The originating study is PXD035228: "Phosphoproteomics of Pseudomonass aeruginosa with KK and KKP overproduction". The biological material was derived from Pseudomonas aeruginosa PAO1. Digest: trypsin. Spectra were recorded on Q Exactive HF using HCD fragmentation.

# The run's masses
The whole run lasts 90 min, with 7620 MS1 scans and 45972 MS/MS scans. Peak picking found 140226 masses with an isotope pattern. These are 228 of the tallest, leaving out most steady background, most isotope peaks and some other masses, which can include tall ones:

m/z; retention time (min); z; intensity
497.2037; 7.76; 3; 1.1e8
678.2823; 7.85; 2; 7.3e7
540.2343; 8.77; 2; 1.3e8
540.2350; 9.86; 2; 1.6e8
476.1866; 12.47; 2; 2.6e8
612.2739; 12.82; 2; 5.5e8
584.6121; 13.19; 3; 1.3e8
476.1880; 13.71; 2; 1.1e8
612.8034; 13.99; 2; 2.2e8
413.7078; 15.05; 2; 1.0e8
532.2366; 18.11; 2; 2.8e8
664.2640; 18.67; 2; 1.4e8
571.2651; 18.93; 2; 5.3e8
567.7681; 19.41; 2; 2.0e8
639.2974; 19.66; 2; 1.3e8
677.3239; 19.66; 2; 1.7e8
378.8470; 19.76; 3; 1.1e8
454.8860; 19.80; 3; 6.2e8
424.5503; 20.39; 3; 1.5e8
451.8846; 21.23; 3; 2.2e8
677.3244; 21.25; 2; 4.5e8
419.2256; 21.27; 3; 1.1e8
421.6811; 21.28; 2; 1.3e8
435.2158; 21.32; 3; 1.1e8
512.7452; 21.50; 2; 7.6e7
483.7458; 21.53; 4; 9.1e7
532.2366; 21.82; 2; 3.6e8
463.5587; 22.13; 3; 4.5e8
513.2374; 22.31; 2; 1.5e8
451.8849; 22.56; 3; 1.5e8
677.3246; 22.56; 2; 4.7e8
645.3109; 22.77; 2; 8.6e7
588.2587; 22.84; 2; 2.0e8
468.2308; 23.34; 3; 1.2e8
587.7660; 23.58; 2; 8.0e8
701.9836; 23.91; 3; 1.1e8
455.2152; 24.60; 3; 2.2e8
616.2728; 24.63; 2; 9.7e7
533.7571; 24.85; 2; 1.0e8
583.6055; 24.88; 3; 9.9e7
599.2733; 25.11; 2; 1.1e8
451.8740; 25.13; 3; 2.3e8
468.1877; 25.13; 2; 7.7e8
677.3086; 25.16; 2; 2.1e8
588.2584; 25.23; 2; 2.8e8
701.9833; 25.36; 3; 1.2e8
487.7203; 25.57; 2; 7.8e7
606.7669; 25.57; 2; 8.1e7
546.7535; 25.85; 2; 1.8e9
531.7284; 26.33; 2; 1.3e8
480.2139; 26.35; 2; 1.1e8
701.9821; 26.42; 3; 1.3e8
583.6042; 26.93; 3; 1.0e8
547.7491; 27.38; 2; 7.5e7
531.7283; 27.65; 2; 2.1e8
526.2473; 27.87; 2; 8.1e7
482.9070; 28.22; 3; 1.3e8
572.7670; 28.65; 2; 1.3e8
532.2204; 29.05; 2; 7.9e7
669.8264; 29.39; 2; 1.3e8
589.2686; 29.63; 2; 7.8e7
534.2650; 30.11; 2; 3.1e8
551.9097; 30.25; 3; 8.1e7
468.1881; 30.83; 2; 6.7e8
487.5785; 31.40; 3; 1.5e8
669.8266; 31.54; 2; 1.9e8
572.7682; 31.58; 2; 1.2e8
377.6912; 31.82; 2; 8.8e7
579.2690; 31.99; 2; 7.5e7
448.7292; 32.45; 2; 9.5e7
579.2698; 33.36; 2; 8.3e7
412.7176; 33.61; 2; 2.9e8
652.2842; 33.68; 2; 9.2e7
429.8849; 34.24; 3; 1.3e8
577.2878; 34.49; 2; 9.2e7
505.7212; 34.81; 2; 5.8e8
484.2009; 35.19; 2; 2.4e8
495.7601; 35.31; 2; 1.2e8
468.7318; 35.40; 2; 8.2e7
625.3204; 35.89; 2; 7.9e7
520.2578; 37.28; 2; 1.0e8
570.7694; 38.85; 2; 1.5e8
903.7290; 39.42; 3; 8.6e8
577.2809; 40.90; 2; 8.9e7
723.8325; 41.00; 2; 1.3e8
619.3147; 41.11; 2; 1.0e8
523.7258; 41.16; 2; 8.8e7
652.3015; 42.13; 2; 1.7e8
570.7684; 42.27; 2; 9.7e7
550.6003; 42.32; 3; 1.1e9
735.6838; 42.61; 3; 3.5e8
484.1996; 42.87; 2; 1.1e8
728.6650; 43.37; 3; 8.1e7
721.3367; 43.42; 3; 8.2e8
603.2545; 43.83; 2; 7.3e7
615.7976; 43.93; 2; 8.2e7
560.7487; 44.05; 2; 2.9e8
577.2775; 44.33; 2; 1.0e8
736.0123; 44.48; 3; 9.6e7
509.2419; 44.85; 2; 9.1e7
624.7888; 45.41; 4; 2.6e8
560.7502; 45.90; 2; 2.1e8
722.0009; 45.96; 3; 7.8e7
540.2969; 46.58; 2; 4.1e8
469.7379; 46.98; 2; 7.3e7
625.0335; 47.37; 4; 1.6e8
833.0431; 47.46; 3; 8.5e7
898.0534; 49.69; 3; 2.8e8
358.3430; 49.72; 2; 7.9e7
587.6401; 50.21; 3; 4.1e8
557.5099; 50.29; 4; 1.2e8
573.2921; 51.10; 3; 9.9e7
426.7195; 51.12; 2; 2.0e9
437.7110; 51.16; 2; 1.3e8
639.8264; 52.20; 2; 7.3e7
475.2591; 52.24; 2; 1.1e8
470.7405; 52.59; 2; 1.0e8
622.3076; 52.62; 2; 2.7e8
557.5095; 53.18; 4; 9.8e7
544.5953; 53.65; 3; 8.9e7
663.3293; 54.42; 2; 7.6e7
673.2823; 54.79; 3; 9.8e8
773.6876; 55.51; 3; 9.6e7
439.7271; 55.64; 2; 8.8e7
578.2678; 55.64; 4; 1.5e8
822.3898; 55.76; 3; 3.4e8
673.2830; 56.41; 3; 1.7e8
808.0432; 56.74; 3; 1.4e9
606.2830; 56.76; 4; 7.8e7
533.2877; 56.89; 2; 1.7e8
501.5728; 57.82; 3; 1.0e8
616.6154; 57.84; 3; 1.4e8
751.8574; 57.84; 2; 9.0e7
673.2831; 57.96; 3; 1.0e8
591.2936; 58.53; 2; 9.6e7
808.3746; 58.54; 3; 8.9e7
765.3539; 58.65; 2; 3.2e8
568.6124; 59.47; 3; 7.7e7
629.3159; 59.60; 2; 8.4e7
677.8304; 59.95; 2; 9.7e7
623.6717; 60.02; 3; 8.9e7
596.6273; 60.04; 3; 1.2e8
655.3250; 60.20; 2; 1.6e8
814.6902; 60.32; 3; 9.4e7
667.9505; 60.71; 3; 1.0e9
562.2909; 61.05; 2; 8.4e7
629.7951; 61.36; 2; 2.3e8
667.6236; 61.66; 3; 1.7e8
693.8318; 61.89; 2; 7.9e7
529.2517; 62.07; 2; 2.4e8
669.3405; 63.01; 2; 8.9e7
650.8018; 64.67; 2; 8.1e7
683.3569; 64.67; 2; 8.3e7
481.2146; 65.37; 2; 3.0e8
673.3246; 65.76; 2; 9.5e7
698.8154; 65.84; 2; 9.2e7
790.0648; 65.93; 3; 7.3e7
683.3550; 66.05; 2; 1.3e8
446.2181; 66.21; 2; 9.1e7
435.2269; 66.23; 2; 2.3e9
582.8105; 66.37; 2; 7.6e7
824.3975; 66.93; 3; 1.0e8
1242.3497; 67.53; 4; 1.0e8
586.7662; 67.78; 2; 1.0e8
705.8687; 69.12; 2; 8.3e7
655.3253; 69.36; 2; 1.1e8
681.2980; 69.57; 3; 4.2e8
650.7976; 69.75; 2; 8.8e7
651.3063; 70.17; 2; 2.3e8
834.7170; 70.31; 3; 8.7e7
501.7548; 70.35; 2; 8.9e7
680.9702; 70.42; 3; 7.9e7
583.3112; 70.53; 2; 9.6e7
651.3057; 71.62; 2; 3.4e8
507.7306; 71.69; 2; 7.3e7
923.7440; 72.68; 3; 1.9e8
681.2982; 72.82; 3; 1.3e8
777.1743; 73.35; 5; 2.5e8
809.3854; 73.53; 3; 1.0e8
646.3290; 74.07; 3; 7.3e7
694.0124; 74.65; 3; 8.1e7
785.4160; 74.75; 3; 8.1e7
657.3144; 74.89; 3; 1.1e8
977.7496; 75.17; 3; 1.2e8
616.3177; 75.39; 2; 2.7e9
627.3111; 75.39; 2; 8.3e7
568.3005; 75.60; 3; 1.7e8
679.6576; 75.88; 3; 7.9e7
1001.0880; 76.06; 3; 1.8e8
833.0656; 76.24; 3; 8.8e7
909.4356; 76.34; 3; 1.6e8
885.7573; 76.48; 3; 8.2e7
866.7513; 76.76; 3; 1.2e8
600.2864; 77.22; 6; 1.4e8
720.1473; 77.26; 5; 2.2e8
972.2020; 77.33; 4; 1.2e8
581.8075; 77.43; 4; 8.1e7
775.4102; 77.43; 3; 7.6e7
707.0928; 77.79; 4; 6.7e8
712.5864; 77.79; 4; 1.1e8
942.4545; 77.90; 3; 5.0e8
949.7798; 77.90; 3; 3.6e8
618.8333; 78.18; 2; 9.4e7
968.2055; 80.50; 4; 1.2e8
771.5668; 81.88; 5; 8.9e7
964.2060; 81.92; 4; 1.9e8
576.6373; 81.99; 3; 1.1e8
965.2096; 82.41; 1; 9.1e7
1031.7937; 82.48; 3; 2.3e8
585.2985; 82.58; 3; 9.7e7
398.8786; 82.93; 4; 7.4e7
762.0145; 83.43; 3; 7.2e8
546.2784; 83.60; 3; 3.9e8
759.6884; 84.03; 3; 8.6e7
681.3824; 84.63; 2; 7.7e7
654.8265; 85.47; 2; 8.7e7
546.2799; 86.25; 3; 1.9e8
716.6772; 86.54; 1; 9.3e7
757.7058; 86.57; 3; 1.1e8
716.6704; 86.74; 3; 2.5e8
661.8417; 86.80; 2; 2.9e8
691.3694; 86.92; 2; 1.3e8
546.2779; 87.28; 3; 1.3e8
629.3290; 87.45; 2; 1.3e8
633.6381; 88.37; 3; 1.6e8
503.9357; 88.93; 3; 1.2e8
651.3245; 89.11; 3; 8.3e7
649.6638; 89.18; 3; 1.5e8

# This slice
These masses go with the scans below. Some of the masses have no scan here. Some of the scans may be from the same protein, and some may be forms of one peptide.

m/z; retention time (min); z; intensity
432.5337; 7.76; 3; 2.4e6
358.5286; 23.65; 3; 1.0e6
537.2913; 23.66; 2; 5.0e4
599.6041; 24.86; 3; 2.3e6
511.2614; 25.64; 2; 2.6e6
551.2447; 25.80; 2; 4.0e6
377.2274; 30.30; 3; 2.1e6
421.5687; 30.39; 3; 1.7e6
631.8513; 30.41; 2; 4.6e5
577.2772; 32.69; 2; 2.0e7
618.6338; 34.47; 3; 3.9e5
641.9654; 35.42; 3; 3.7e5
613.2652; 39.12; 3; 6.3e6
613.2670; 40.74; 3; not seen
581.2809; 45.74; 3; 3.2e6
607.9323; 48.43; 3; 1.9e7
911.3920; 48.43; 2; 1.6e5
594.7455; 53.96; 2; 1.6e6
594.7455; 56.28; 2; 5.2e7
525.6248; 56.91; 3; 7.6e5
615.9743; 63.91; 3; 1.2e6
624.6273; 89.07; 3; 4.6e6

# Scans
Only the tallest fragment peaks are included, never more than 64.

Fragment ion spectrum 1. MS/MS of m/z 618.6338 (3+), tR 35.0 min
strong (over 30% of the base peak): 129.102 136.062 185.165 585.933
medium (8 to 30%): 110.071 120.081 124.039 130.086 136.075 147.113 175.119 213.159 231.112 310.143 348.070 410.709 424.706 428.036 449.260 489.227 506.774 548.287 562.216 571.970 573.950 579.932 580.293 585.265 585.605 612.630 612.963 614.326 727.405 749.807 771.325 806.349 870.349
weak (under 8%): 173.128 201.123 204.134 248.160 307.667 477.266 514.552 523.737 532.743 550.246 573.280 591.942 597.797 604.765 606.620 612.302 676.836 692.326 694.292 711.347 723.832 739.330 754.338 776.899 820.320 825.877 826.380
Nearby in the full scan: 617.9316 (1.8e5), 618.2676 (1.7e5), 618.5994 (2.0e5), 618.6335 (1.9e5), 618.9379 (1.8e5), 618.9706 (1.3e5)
Fragment ions: -
Candidates, best first: none found

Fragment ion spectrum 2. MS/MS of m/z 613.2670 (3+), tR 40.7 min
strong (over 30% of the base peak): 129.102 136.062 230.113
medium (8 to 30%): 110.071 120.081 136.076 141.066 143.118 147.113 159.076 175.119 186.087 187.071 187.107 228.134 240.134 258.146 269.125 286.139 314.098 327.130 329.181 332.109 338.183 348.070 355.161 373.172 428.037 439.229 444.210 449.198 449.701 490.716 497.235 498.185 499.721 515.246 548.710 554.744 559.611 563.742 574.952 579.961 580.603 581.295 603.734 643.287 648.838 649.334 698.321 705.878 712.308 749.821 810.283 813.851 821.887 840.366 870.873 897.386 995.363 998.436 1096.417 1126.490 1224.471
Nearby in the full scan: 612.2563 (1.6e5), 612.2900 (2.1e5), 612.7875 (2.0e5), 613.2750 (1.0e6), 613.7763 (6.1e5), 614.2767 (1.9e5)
Fragment ions:
| m/z | ion |
|---|---|
| 136.076 | immonium Y |
| 159.076 | a2 |
| 175.119 | y1 |
| 186.087 | internal-GQ |
| 187.071 | b2 |
| 187.107 | internal-VS |
| 228.134 | internal-AVG |
| 230.113 | internal-SAA |
| 258.146 | a3 |
| 286.139 | b3 |
| 329.181 | internal-VSAA |
| 338.183 | y2 |
| 355.161 | b4-H2O |
| 373.172 | b4 |
| 439.229 | y3 |
| 444.210 | b5 |
| 449.198 | y8-H3PO4++ |
| 449.701 | y8-H3PO4++ isotope |
| 497.235 | b6-H2O |
| 498.185 | y8++ |
| 499.721 | y9-H3PO4++ |
| 515.246 | b6 |
| 548.710 | y9++ |
| 580.603 | precursor-H3PO4+++ |
| 603.734 | y11-H2O++ |
| 643.287 | y5 |
| 712.308 | y6-H3PO4 |
| 810.283 | y6 |
| 840.366 | y7-H3PO4 |
| 897.386 | y8-H3PO4 |
| 995.363 | y8 |
| 998.436 | y9-H3PO4 |
| 1096.417 | y9 |
| 1126.490 | y11-H3PO4 |
| 1224.471 | y11 |
Candidates, best first:
1. ADVSAAVGATGQS(ph)GM(ox)TYR | confident
Protein: Lipid A deacylase PagL (pagL, Q9HVD1)

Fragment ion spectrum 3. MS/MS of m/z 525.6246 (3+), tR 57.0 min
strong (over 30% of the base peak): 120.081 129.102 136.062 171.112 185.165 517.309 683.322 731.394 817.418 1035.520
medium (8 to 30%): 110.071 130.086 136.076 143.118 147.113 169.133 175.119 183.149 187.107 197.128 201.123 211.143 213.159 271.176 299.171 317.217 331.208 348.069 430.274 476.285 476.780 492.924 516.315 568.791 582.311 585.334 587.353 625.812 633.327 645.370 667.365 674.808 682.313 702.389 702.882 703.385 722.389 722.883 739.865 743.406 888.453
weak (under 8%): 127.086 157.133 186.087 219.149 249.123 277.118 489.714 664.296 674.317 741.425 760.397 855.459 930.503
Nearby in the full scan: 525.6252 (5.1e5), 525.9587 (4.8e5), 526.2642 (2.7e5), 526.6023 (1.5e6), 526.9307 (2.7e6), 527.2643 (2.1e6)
Fragment ions:
| m/z | ion |
|---|---|
| 120.081 | immonium F |
| 143.118 | a2 |
| 171.112 | b2 |
| 175.119 | y1 |
| 186.087 | internal-GQ |
| 187.107 | internal-SV |
| 271.176 | a4 |
| 299.171 | b4 |
| 331.208 | y3 |
| 430.274 | y4 |
| 517.309 | y5 |
| 582.311 | y11++ |
| 645.370 | y6 |
| 667.365 | y13++ |
| 702.389 | y7 |
| 702.882 | y14++ |
| 703.385 | y14++ isotope |
| 722.389 | y15-H2O++ |
| 722.883 | y15-NH3++ |
| 731.394 | y15++ |
| 741.425 | b8-NH3 |
| 817.418 | y8 |
| 888.453 | y9 |
| 930.503 | b10 |
| 1035.520 | y10 |
Candidates, best first:
1. IGAGLKFAN(deam)GQSVGVR | confident
Protein: Lipid A deacylase PagL (pagL, Q9HVD1)

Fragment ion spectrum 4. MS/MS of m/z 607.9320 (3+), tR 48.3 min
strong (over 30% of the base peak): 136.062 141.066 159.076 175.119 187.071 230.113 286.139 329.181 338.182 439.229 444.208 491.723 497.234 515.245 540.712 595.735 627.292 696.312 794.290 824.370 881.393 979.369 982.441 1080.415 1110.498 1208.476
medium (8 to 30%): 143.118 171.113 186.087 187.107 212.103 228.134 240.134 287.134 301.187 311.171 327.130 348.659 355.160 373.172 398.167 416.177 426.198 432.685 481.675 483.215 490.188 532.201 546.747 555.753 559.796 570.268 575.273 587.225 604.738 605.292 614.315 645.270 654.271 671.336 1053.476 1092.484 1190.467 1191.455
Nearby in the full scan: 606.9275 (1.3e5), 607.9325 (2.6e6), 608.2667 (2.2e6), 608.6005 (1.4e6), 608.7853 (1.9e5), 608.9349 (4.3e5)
Against scan 2, the neutral mass is about 16.01 Da lighter. The peaks in common include scan 2's b2, b3, b4, b5, b6, y1, y2 and y3. Moved by the same mass, divided by the ion's charge: scan 2's y5 to 627.292, y6 to 794.290, y8 to 979.369, y8++ to 490.188, y9 to 1080.415.
Fragment ions:
| m/z | ion |
|---|---|
| 143.118 | internal-AV-CO |
| 159.076 | a2 |
| 171.113 | internal-AV |
| 175.119 | y1 |
| 186.087 | internal-GQ |
| 187.071 | b2 |
| 187.107 | internal-VS |
| 212.103 | internal-SAA-H2O |
| 228.134 | internal-AVG |
| 230.113 | internal-SAA |
| 286.139 | b3 |
| 287.134 | internal-TGQ |
| 329.181 | internal-VSAA |
| 338.182 | y2 |
| 348.659 | y6-H3PO4++ |
| 355.160 | b4-H2O |
| 373.172 | b4 |
| 426.198 | b5-H2O |
| 439.229 | y3 |
| 444.208 | b5 |
| 481.675 | y8-NH3++ |
| 490.188 | y8++ |
| 491.723 | y9-H3PO4++ |
| 497.234 | b6-H2O |
| 515.245 | b6 |
| 532.201 | y9-NH3++ |
| 540.712 | y9++ |
| 555.753 | y11-H3PO4++ |
| 570.268 | y4 |
| 575.273 | precursor-H3PO4+++ |
| 595.735 | y11-H2O++ |
| 604.738 | y11++ |
| 605.292 | y12-H3PO4++ |
| 614.315 | b7 |
| 627.292 | y5 |
| 645.270 | y12-H2O++ |
| 654.271 | y12++ |
| 671.336 | b8 |
| 696.312 | y6-H3PO4 |
| 794.290 | y6 |
| 824.370 | y7-H3PO4 |
| 881.393 | y8-H3PO4 |
| 979.369 | y8 |
| 982.441 | y9-H3PO4 |
| 1053.476 | y10-H3PO4 |
| 1080.415 | y9 |
| 1110.498 | y11-H3PO4 |
| 1190.467 | y11-H2O |
| 1191.455 | y11-NH3 |
| 1208.476 | y11 |
Candidates, best first:
1. ADVSAAVGATGQS(ph)GMTYR | confident
Protein: Lipid A deacylase PagL (pagL, Q9HVD1)

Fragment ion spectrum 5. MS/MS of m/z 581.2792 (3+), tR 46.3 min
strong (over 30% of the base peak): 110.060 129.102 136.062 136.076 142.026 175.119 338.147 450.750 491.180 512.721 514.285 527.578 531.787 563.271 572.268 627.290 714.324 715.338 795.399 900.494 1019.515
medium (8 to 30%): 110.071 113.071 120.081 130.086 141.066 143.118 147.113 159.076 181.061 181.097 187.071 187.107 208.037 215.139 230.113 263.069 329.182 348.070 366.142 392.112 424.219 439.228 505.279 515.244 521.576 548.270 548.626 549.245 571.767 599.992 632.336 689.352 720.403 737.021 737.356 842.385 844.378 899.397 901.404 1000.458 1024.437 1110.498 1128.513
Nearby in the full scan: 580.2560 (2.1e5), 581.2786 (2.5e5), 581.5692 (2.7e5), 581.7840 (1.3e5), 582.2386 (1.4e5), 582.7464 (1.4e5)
Compared with scan 4, this peptide measures about 79.96 Da lighter. The peaks in common include that scan's b2, b6, y1, y3 and y5. Moved by the same mass: that scan's y6 to 714.324, y8 to 899.397, y9 to 1000.458, y11 to 1128.513.
Fragment ions:
| m/z | ion |
|---|---|
| 136.076 | immonium Y |
| 159.076 | a2 |
| 175.119 | y1 |
| 187.071 | b2 |
| 439.228 | y3 |
| 515.244 | b6 |
| 627.290 | y5 |
| 714.324 | y6 |
| 842.385 | y7 |
| 899.397 | y8 |
| 1000.458 | y9 |
| 1110.498 | y11-H2O |
| 1128.513 | y11 |
Candidates, best first:
1. ADVSAAVGATGQSGMTYR | confident
Protein: Lipid A deacylase PagL (pagL, Q9HVD1)

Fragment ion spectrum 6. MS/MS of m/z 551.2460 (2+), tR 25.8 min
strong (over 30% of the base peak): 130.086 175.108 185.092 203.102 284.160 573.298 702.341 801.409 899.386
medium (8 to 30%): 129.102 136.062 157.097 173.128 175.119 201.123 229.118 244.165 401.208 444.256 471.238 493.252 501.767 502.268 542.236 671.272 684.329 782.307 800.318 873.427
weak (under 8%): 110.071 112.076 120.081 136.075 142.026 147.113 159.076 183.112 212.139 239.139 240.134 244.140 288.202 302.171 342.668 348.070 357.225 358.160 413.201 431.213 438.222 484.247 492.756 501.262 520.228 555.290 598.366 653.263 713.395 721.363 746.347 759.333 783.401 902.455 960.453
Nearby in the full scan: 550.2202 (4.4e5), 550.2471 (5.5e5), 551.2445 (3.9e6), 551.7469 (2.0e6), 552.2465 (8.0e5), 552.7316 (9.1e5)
Fragment ions:
| m/z | ion |
|---|---|
| 173.128 | internal-TV-CO |
| 175.108 | a2 |
| 175.119 | y1 |
| 183.112 | internal-TV-H2O |
| 185.092 | b2-H2O |
| 201.123 | internal-TV |
| 203.102 | b2 |
| 229.118 | internal-VE |
| 244.140 | y2-H3PO4 |
| 284.160 | b3-H2O |
| 302.171 | b3 |
| 357.225 | y3-H3PO4 |
| 358.160 | internal-VEE |
| 401.208 | y7-H3PO4++ |
| 413.201 | b4-H2O |
| 431.213 | b4 |
| 444.256 | y4-H3PO4 |
| 542.236 | y4 |
| 573.298 | y5-H3PO4 |
| 653.263 | y5-H2O |
| 671.272 | y5 |
| 702.341 | y6-H3PO4 |
| 782.307 | y6-H2O |
| 800.318 | y6 |
| 801.409 | y7-H3PO4 |
| 899.386 | y7 |
| 902.455 | y8-H3PO4 |
Candidates, best first:
1. TTVEESLS(ph)R | confident
Protein: Type IV major pilin protein PilA (pilA, P04739)

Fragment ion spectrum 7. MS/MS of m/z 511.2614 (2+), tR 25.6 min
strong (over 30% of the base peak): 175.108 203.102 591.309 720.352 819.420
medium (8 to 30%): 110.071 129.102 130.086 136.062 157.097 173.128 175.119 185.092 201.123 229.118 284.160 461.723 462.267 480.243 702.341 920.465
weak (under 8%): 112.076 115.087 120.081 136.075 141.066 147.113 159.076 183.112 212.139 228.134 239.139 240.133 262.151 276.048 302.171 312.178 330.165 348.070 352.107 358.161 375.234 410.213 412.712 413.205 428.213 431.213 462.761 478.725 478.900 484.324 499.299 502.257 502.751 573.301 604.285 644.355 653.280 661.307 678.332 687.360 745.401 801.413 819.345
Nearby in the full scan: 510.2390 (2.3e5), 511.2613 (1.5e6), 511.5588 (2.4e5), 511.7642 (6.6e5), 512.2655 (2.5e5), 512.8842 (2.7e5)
Relative to scan 6, the neutral mass is about 79.97 Da lighter. Shared peaks include that scan's b2, b3, b4 and y1. Shifted by that mass: that scan's y4 to 462.267, y5 to 591.309, y6 to 720.352, y7 to 819.420.
Fragment ions:
| m/z | ion |
|---|---|
| 173.128 | internal-TV-CO |
| 175.108 | a2 |
| 175.119 | y1 |
| 183.112 | internal-TV-H2O |
| 185.092 | b2-H2O |
| 201.123 | internal-TV |
| 203.102 | b2 |
| 229.118 | internal-VE |
| 262.151 | y2 |
| 284.160 | b3-H2O |
| 302.171 | b3 |
| 330.165 | internal-TVE |
| 358.161 | internal-VEE |
| 375.234 | y3 |
| 410.213 | y7++ |
| 413.205 | b4-H2O |
| 431.213 | b4 |
| 462.267 | y4 |
| 502.257 | precursor-H2O++ |
| 502.751 | precursor-NH3++ |
| 573.301 | y5-H2O |
| 591.309 | y5 |
| 702.341 | y6-H2O |
| 720.352 | y6 |
| 801.413 | y7-H2O |
| 819.420 | y7 |
| 920.465 | y8 |
Candidates, best first:
1. TTVEESLSR | confident
Protein: Type IV major pilin protein PilA (pilA, P04739)

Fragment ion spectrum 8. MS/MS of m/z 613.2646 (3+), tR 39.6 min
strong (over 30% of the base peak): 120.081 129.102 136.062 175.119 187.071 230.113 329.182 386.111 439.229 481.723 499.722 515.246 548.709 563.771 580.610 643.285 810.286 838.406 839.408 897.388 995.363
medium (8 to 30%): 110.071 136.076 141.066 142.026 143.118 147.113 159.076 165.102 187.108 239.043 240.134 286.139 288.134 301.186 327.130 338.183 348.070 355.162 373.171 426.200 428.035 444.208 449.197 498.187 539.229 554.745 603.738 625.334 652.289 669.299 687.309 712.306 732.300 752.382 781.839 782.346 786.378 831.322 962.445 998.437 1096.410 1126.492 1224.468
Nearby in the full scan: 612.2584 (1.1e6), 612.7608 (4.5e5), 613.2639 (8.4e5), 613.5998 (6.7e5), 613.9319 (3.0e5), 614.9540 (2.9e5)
The same precursor as scan 2. Shared peaks include that scan's y3, y5, y6, y8, y8++, y9, y9++ and y11.
Fragment ions:
| m/z | ion |
|---|---|
| 136.076 | immonium Y |
| 159.076 | a2 |
| 175.119 | y1 |
| 187.071 | b2 |
| 187.108 | internal-VS |
| 230.113 | internal-SAA |
| 286.139 | b3 |
| 329.182 | internal-VSAA |
| 338.183 | y2 |
| 355.162 | b4-H2O |
| 373.171 | b4 |
| 426.200 | b5-H2O |
| 439.229 | y3 |
| 444.208 | b5 |
| 449.197 | y8-H3PO4++ |
| 498.187 | y8++ |
| 499.722 | y9-H3PO4++ |
| 515.246 | b6 |
| 548.709 | y9++ |
| 580.610 | precursor-H3PO4+++ |
| 603.738 | y11-H2O++ |
| 643.285 | y5 |
| 712.306 | y6-H3PO4 |
| 810.286 | y6 |
| 897.388 | y8-H3PO4 |
| 995.363 | y8 |
| 998.437 | y9-H3PO4 |
| 1096.410 | y9 |
| 1126.492 | y11-H3PO4 |
| 1224.468 | y11 |
Candidates, best first:
1. ADVSAAVGATGQS(ph)GM(ox)TYR | confident
Protein: Lipid A deacylase PagL (pagL, Q9HVD1)

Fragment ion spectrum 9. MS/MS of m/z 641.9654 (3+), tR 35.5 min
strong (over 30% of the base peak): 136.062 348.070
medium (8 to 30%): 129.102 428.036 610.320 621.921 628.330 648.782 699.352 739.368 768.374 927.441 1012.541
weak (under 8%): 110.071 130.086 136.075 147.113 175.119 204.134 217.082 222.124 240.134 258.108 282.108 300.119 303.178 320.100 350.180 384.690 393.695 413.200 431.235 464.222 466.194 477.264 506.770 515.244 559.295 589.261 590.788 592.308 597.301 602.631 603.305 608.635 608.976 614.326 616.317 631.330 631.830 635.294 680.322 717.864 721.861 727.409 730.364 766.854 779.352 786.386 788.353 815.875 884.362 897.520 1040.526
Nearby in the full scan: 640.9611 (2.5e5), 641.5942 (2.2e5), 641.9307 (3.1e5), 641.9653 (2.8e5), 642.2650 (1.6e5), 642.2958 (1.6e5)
Fragment ions:
| m/z | ion |
|---|---|
| 175.119 | y1 |
| 240.134 | b2-H2O |
| 258.108 | internal-GEA |
| 282.108 | internal-PSD-H2O |
| 300.119 | internal-PSD |
| 303.178 | y2 |
| 350.180 | y6-H3PO4++ |
| 393.695 | y7-H3PO4++ |
| 413.200 | internal-LPSD |
| 431.235 | y3 |
| 464.222 | b9++ |
| 515.244 | b5 |
| 559.295 | y4 |
| 610.320 | b6-H2O |
| 616.317 | y5 |
| 628.330 | b6 |
| 648.782 | y11++ |
| 699.352 | y6-H3PO4 |
| 786.386 | y7-H3PO4 |
| 884.362 | y7 |
| 927.441 | b9 |
| 1040.526 | b10 |
Candidates, best first:
1. EKGEALPSDLST(ph)GQQQR | fairly confident
Protein: Cell division ATP-binding protein FtsE (ftsE, Q9I6C0)

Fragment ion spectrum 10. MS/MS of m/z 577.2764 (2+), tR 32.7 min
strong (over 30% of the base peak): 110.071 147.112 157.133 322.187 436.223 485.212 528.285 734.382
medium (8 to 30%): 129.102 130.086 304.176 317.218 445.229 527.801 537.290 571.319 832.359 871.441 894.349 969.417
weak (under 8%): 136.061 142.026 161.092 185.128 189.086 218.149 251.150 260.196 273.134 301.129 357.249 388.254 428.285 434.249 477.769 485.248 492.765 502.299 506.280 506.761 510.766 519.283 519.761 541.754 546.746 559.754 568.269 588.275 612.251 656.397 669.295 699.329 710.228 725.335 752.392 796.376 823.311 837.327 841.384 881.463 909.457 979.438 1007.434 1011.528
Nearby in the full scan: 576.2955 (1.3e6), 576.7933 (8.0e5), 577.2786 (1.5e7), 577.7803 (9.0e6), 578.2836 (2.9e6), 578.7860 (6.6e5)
Fragment ions:
| m/z | ion |
|---|---|
| 110.071 | immonium H |
| 129.102 | y1-H2O |
| 130.086 | y1-NH3 |
| 147.112 | y1 |
| 157.133 | a2 |
| 185.128 | b2 |
| 251.150 | internal-IH |
| 260.196 | y2 |
| 273.134 | internal-HY-CO |
| 301.129 | internal-HY |
| 304.176 | b3-H2O |
| 317.218 | y3 |
| 322.187 | b3 |
| 388.254 | y4 |
| 436.223 | y8-H3PO4++ |
| 485.212 | y8++ |
| 485.248 | b4 |
| 492.765 | y9-H3PO4++ |
| 502.299 | y5 |
| 528.285 | precursor-H3PO4++ |
| 541.754 | y9++ |
| 568.269 | precursor-H2O++ |
| 571.319 | y6-H3PO4 |
| 669.295 | y6 |
| 734.382 | y7-H3PO4 |
| 796.376 | b8-H3PO4 |
| 832.359 | y7 |
| 837.327 | b7 |
| 871.441 | y8-H3PO4 |
| 894.349 | b8 |
| 909.457 | b9-H3PO4 |
| 969.417 | y8 |
| 979.438 | a9 |
| 1007.434 | b9 |
Candidates, best first:
1. AIHYS(ph)NAGLK | fairly confident
Protein: Lipid A deacylase PagL (pagL, Q9HVD1)

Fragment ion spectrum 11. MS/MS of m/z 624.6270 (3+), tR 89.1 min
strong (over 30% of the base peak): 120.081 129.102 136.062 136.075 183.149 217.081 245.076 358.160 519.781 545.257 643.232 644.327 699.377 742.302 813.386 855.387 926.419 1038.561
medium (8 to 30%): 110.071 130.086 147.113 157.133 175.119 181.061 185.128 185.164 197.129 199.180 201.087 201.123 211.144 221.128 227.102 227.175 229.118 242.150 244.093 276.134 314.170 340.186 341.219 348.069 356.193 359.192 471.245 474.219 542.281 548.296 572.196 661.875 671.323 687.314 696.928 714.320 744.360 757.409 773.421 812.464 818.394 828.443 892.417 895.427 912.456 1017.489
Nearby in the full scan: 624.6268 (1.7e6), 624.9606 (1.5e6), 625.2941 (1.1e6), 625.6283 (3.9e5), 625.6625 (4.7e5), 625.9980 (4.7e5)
Fragment ions:
| m/z | ion |
|---|---|
| 120.081 | immonium F |
| 129.102 | y1-H2O |
| 130.086 | y1-NH3 |
| 147.113 | y1 |
| 157.133 | internal-LA-CO |
| 185.128 | internal-LA |
| 199.180 | internal-LL-CO |
| 201.087 | internal-AE |
| 217.081 | a2 |
| 227.175 | internal-LL |
| 245.076 | b2 |
| 276.134 | internal-FQ |
| 314.170 | internal-LAE |
| 358.160 | b3 |
| 359.192 | y3-H3PO4 |
| 471.245 | b4 |
| 474.219 | y4-H3PO4 |
| 542.281 | b5 |
| 545.257 | y5-H3PO4 |
| 572.196 | y4 |
| 643.232 | y5 |
| 644.327 | y6-H3PO4 |
| 671.323 | b6 |
| 742.302 | y6 |
| 757.409 | y7-H3PO4 |
| 818.394 | b7 |
| 828.443 | y8-H3PO4 |
| 855.387 | y7 |
| 926.419 | y8 |
| 1017.489 | b9 |
Candidates, best first:
1. DELLAEFQALVADT(ph)EK | confident
Protein: DUF883 domain-containing protein (PA3040, Q9HZG8)

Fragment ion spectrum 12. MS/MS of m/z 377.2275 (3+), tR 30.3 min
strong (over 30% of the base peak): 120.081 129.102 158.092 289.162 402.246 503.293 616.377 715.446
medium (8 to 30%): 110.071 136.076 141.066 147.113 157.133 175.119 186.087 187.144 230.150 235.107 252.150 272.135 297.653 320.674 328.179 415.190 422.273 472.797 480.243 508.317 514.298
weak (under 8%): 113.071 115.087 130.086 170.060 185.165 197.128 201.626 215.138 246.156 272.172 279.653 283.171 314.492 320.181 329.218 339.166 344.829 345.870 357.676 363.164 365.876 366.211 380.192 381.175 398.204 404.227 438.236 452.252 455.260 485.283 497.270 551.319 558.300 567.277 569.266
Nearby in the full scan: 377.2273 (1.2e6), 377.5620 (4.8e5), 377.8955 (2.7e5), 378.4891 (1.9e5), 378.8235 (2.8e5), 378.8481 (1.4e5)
Fragment ions:
| m/z | ion |
|---|---|
| 158.092 | a2 |
| 175.119 | y1 |
| 186.087 | b2 |
| 187.144 | internal-IT-CO |
| 197.128 | internal-IT-H2O |
| 201.626 | y3++ |
| 215.138 | internal-IT |
| 230.150 | internal-TK |
| 252.150 | y4++ |
| 272.135 | y2-NH3 |
| 289.162 | y2 |
| 329.218 | internal-TKV |
| 398.204 | b4-NH3 |
| 402.246 | y3 |
| 422.273 | y7++ |
| 472.797 | y8++ |
| 485.283 | y4-H2O |
| 497.270 | b5-NH3 |
| 503.293 | y4 |
| 508.317 | y9++ |
| 514.298 | b5 |
| 616.377 | y5 |
| 715.446 | y6 |
Candidates, best first:
1. NATKVITLNR | confident
Protein: Type IV major pilin protein PilA (pilA, P04739)

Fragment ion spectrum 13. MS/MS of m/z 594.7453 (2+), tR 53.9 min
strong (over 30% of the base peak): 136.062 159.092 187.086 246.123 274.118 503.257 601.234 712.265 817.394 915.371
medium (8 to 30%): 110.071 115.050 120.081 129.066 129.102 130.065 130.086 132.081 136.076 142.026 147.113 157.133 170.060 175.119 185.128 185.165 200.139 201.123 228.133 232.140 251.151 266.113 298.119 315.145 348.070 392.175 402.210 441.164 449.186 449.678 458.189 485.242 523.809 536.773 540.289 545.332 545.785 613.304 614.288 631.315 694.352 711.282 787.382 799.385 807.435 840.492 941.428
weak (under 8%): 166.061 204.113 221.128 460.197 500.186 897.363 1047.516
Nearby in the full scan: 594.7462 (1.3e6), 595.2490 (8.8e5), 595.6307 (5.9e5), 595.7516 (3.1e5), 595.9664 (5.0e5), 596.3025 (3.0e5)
Fragment ions:
| m/z | ion |
|---|---|
| 159.092 | immonium W |
| 175.119 | y1 |
| 232.140 | y2 |
| 246.123 | a2 |
| 274.118 | b2 |
| 315.145 | internal-WQ |
| 402.210 | y4-H3PO4 |
| 449.186 | y7-H2O++ |
| 449.678 | y7-NH3++ |
| 458.189 | y7++ |
| 460.197 | b3 |
| 500.186 | y4 |
| 503.257 | y5-H3PO4 |
| 601.234 | y5 |
| 631.315 | y6-H3PO4 |
| 711.282 | y6-H2O |
| 712.265 | y6-NH3 |
| 817.394 | y7-H3PO4 |
| 897.363 | y7-H2O |
| 915.371 | y7 |
Candidates, best first:
1. SWWQTST(ph)GR | tentative
2. SWWQTS(ph)TGR | tentative
The doubt is over which residue is modified.
Protein: Lipid A deacylase PagL (pagL, Q9HVD1)

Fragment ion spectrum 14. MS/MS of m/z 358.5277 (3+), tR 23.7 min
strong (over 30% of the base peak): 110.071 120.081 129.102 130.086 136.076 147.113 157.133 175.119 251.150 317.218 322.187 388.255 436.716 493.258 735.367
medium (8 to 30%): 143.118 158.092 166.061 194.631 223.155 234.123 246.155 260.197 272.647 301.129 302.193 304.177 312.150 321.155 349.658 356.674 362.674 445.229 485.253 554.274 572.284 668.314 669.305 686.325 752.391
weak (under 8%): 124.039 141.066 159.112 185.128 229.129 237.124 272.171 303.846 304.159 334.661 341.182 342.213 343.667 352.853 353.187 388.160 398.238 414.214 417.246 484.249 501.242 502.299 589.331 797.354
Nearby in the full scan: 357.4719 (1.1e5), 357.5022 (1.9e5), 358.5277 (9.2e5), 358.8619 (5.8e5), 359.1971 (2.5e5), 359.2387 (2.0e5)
Against scan 10, the neutral mass is about 79.98 Da lighter. The peaks in common include that scan's b2, b3, b4, y1, y2, y3, y4 and y5. Shifted by that mass, divided by the ion's charge: that scan's y6 to 589.331, y7 to 752.391, y8++ to 445.229.
Fragment ions:
| m/z | ion |
|---|---|
| 110.071 | immonium H |
| 129.102 | y1-H2O |
| 130.086 | y1-NH3 |
| 136.076 | immonium Y |
| 147.113 | y1 |
| 157.133 | a2 |
| 159.112 | y3++ |
| 185.128 | b2 |
| 194.631 | y4++ |
| 223.155 | internal-IH-CO |
| 234.123 | b4-H2O++ |
| 251.150 | internal-IH |
| 260.197 | y2 |
| 301.129 | internal-HY |
| 304.177 | b3-H2O |
| 317.218 | y3 |
| 322.187 | b3 |
| 334.661 | b6-H2O++ |
| 343.667 | b6++ |
| 352.853 | precursor-NH3+++ |
| 353.187 | precursor-NH3+++ isotope |
| 388.160 | internal-HYS |
| 388.255 | y4 |
| 414.214 | internal-IHY |
| 436.716 | y8-NH3++ |
| 445.229 | y8++ |
| 485.253 | b4 |
| 493.258 | y9-NH3++ |
| 501.242 | internal-IHYS |
| 502.299 | y5 |
| 554.274 | b5-H2O |
| 572.284 | b5 |
| 589.331 | y6 |
| 668.314 | b6-H2O |
| 669.305 | b6-NH3 |
| 686.325 | b6 |
| 735.367 | y7-NH3 |
| 752.391 | y7 |
| 797.354 | b8-NH3 |
Candidates, best first:
1. AIHYSNAGLK | fairly confident
Protein: Lipid A deacylase PagL (pagL, Q9HVD1)

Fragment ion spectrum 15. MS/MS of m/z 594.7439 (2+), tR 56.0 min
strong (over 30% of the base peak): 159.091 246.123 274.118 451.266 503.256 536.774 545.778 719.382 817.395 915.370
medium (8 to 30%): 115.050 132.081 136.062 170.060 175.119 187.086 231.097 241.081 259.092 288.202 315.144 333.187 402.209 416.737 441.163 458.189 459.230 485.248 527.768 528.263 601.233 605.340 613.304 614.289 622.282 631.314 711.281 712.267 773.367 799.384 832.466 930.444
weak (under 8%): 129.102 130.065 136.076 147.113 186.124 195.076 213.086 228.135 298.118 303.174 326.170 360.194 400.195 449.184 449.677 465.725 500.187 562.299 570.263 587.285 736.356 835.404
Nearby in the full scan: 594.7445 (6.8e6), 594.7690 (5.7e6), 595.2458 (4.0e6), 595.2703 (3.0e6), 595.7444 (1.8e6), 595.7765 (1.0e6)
Fragment ions:
| m/z | ion |
|---|---|
| 159.091 | immonium W |
| 175.119 | y1 |
| 246.123 | a2 |
| 274.118 | b2 |
| 315.144 | internal-WQ |
| 333.187 | y3 |
| 402.209 | y4-H3PO4 |
| 449.184 | y7-H2O++ |
| 449.677 | y7-NH3++ |
| 458.189 | y7++ |
| 500.187 | y4 |
| 503.256 | y5-H3PO4 |
| 601.233 | y5 |
| 631.314 | y6-H3PO4 |
| 711.281 | y6-H2O |
| 712.267 | y6-NH3 |
| 817.395 | y7-H3PO4 |
| 915.370 | y7 |
Candidates, best first:
1. SWWQTS(ph)TGR | fairly confident
Protein: Lipid A deacylase PagL (pagL, Q9HVD1)

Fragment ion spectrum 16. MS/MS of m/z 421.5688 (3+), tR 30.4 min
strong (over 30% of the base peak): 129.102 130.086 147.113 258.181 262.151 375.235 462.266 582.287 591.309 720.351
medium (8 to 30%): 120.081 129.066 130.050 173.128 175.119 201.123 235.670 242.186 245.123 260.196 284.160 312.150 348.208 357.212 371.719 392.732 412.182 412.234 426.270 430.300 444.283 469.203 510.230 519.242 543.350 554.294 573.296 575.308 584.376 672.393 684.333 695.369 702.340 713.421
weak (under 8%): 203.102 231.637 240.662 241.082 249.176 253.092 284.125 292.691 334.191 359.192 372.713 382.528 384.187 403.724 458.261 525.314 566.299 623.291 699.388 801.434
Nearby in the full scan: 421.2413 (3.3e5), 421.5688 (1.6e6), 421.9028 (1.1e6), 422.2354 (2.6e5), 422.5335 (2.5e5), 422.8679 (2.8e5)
Compared with scan 7, the neutral mass is about 241.18 Da heavier. Shared peaks include that scan's y1, y2, y3, y4, y5 and y6. Moved by the same mass: scan 7's b2 to 444.283 (b4 here), b3 to 543.350 (b5 here), b4 to 672.393 (b6 here).
Fragment ions:
| m/z | ion |
|---|---|
| 175.119 | y1 |
| 231.637 | y4++ |
| 242.186 | b2 |
| 245.123 | y2-NH3 |
| 262.151 | y2 |
| 375.235 | y3 |
| 426.270 | b4-H2O |
| 444.283 | b4 |
| 462.266 | y4 |
| 543.350 | b5 |
| 566.299 | y10-H2O++ |
| 573.296 | y5-H2O |
| 575.308 | y10++ |
| 591.309 | y5 |
| 672.393 | b6 |
| 702.340 | y6-H2O |
| 720.351 | y6 |
| 801.434 | b7 |
Candidates, best first:
1. LKTTVEESLSR | confident
Protein: Type IV major pilin protein PilA (pilA, P04739)

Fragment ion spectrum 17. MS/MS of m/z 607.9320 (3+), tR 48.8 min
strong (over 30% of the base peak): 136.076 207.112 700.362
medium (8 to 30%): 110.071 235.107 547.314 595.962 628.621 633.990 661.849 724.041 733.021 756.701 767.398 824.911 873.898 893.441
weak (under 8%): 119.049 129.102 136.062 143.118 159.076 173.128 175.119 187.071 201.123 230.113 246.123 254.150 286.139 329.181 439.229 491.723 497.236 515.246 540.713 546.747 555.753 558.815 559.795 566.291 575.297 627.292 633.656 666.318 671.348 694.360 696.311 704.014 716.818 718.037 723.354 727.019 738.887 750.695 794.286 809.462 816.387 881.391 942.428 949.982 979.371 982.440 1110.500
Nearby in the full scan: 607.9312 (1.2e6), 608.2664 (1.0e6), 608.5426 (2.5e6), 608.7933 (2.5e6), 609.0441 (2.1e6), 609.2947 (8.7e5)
Same precursor as scan 4. Recurring here: that scan's b3, b6, y1, y3, y5, y6, y8 and y9++.
Fragment ions:
| m/z | ion |
|---|---|
| 136.076 | immonium Y |
| 159.076 | a2 |
| 175.119 | y1 |
| 187.071 | b2 |
| 230.113 | internal-SAA |
| 286.139 | b3 |
| 329.181 | internal-VSAA |
| 439.229 | y3 |
| 491.723 | y9-H3PO4++ |
| 497.236 | b6-H2O |
| 515.246 | b6 |
| 540.713 | y9++ |
| 555.753 | y11-H3PO4++ |
| 627.292 | y5 |
| 696.311 | y6-H3PO4 |
| 794.286 | y6 |
| 881.391 | y8-H3PO4 |
| 979.371 | y8 |
| 982.440 | y9-H3PO4 |
| 1110.500 | y11-H3PO4 |
Candidates, best first:
1. ADVSAAVGATGQS(ph)GMTYR | confident
Protein: Lipid A deacylase PagL (pagL, Q9HVD1)

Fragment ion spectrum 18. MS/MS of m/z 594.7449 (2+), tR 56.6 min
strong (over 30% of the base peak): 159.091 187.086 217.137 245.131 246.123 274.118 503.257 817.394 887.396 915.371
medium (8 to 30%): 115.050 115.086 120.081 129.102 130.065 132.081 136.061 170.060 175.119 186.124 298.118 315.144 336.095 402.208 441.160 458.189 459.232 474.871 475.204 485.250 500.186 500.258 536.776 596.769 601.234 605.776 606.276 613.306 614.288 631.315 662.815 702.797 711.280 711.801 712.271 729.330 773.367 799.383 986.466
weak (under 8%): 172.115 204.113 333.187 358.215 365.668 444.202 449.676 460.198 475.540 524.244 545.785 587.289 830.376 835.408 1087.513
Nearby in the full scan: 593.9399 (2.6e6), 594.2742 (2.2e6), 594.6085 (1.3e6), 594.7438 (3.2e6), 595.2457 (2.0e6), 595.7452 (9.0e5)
Same precursor as scan 15. Recurring here: that scan's b2, y1, y3, y4, y5, y7 and y7++.
Fragment ions:
| m/z | ion |
|---|---|
| 159.091 | immonium W |
| 175.119 | y1 |
| 246.123 | a2 |
| 274.118 | b2 |
| 315.144 | internal-WQ |
| 333.187 | y3 |
| 402.208 | y4-H3PO4 |
| 449.676 | y7-NH3++ |
| 458.189 | y7++ |
| 460.198 | b3 |
| 500.186 | y4 |
| 503.257 | y5-H3PO4 |
| 601.234 | y5 |
| 631.315 | y6-H3PO4 |
| 711.280 | y6-H2O |
| 712.271 | y6-NH3 |
| 817.394 | y7-H3PO4 |
| 915.371 | y7 |
Candidates, best first:
1. SWWQTS(ph)TGR | fairly confident
Protein: Lipid A deacylase PagL (pagL, Q9HVD1)

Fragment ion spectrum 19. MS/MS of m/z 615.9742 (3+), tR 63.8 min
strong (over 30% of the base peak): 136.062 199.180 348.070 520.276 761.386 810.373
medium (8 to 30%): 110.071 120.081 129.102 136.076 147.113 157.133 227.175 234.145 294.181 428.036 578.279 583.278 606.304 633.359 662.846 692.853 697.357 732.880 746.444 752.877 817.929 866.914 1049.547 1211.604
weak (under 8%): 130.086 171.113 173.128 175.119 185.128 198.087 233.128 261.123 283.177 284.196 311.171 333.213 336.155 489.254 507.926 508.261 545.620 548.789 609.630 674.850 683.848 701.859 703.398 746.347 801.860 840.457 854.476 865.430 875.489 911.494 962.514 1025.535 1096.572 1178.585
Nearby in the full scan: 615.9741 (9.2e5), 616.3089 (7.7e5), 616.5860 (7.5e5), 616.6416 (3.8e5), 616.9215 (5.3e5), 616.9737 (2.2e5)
Fragment ions:
| m/z | ion |
|---|---|
| 110.071 | immonium H |
| 129.102 | y1-H2O |
| 130.086 | y1-NH3 |
| 147.113 | y1 |
| 171.113 | internal-LG |
| 199.180 | a2 |
| 227.175 | b2 |
| 234.145 | y2 |
| 284.196 | b3 |
| 333.213 | y3 |
| 548.789 | y10++ |
| 578.279 | y16+++ |
| 606.304 | y11++ |
| 662.846 | y12++ |
| 697.357 | y13-H3PO4++ |
| 703.398 | y6 |
| 732.880 | y14-H3PO4++ |
| 746.347 | y13++ |
| 761.386 | y15-H3PO4++ |
| 801.860 | y15-NH3++ |
| 810.373 | y15++ |
| 817.929 | y16-H3PO4++ |
| 840.457 | y7 |
| 866.914 | y16++ |
| 911.494 | y8 |
| 1025.535 | y9 |
| 1096.572 | y10 |
| 1211.604 | y11 |
Candidates, best first:
1. ILGAS(ph)IDANAHEQLVSK | confident
Protein: ATP synthase subunit b (atpF, Q9HT16)

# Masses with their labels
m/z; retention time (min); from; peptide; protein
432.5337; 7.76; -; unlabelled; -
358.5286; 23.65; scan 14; AIHYSNAGLK; pagL
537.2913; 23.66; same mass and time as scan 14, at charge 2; AIHYSNAGLK; pagL
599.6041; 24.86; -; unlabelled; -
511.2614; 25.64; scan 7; TTVEESLSR; pilA
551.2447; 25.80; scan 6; TTVEESLS(ph)R; pilA
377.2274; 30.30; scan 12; NATKVITLNR; pilA
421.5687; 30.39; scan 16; LKTTVEESLSR; pilA
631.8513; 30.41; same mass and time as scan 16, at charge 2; LKTTVEESLSR; pilA
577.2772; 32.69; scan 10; AIHYS(ph)NAGLK; pagL
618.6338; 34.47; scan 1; unlabelled; -
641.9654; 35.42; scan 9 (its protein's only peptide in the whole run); EKGEALPSDLST(ph)GQQQR; ftsE (rests on one peptide)
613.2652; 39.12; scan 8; ADVSAAVGATGQS(ph)GM(ox)TYR; pagL
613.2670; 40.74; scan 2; ADVSAAVGATGQS(ph)GM(ox)TYR; pagL
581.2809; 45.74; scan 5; ADVSAAVGATGQSGMTYR; pagL
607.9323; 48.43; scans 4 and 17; ADVSAAVGATGQS(ph)GMTYR; pagL
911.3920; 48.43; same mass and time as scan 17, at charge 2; ADVSAAVGATGQS(ph)GMTYR; pagL
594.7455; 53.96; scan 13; SWWQTST(ph)GR (site uncertain); pagL
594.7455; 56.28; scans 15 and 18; SWWQTS(ph)TGR; pagL
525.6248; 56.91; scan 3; IGAGLKFAN(deam)GQSVGVR; pagL
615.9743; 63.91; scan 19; ILGAS(ph)IDANAHEQLVSK; atpF
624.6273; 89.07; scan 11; DELLAEFQALVADT(ph)EK; DUF883 domain-containing protein (Q9HZG8)

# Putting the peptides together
- Scans 2, 3, 4, 5, 8, 10, 13, 14, 15, 17 and 18: 4 peptides of Lipid A deacylase PagL (pagL, Q9HVD1). These scans cover residues 24-41, 51-59 and 131-156 of its 173 residues.
- Scans 6, 7, 12 and 16: 3 peptides of Type IV major pilin protein PilA (pilA, P04739). These scans cover residues 49-59 and 117-126 of its 149 residues.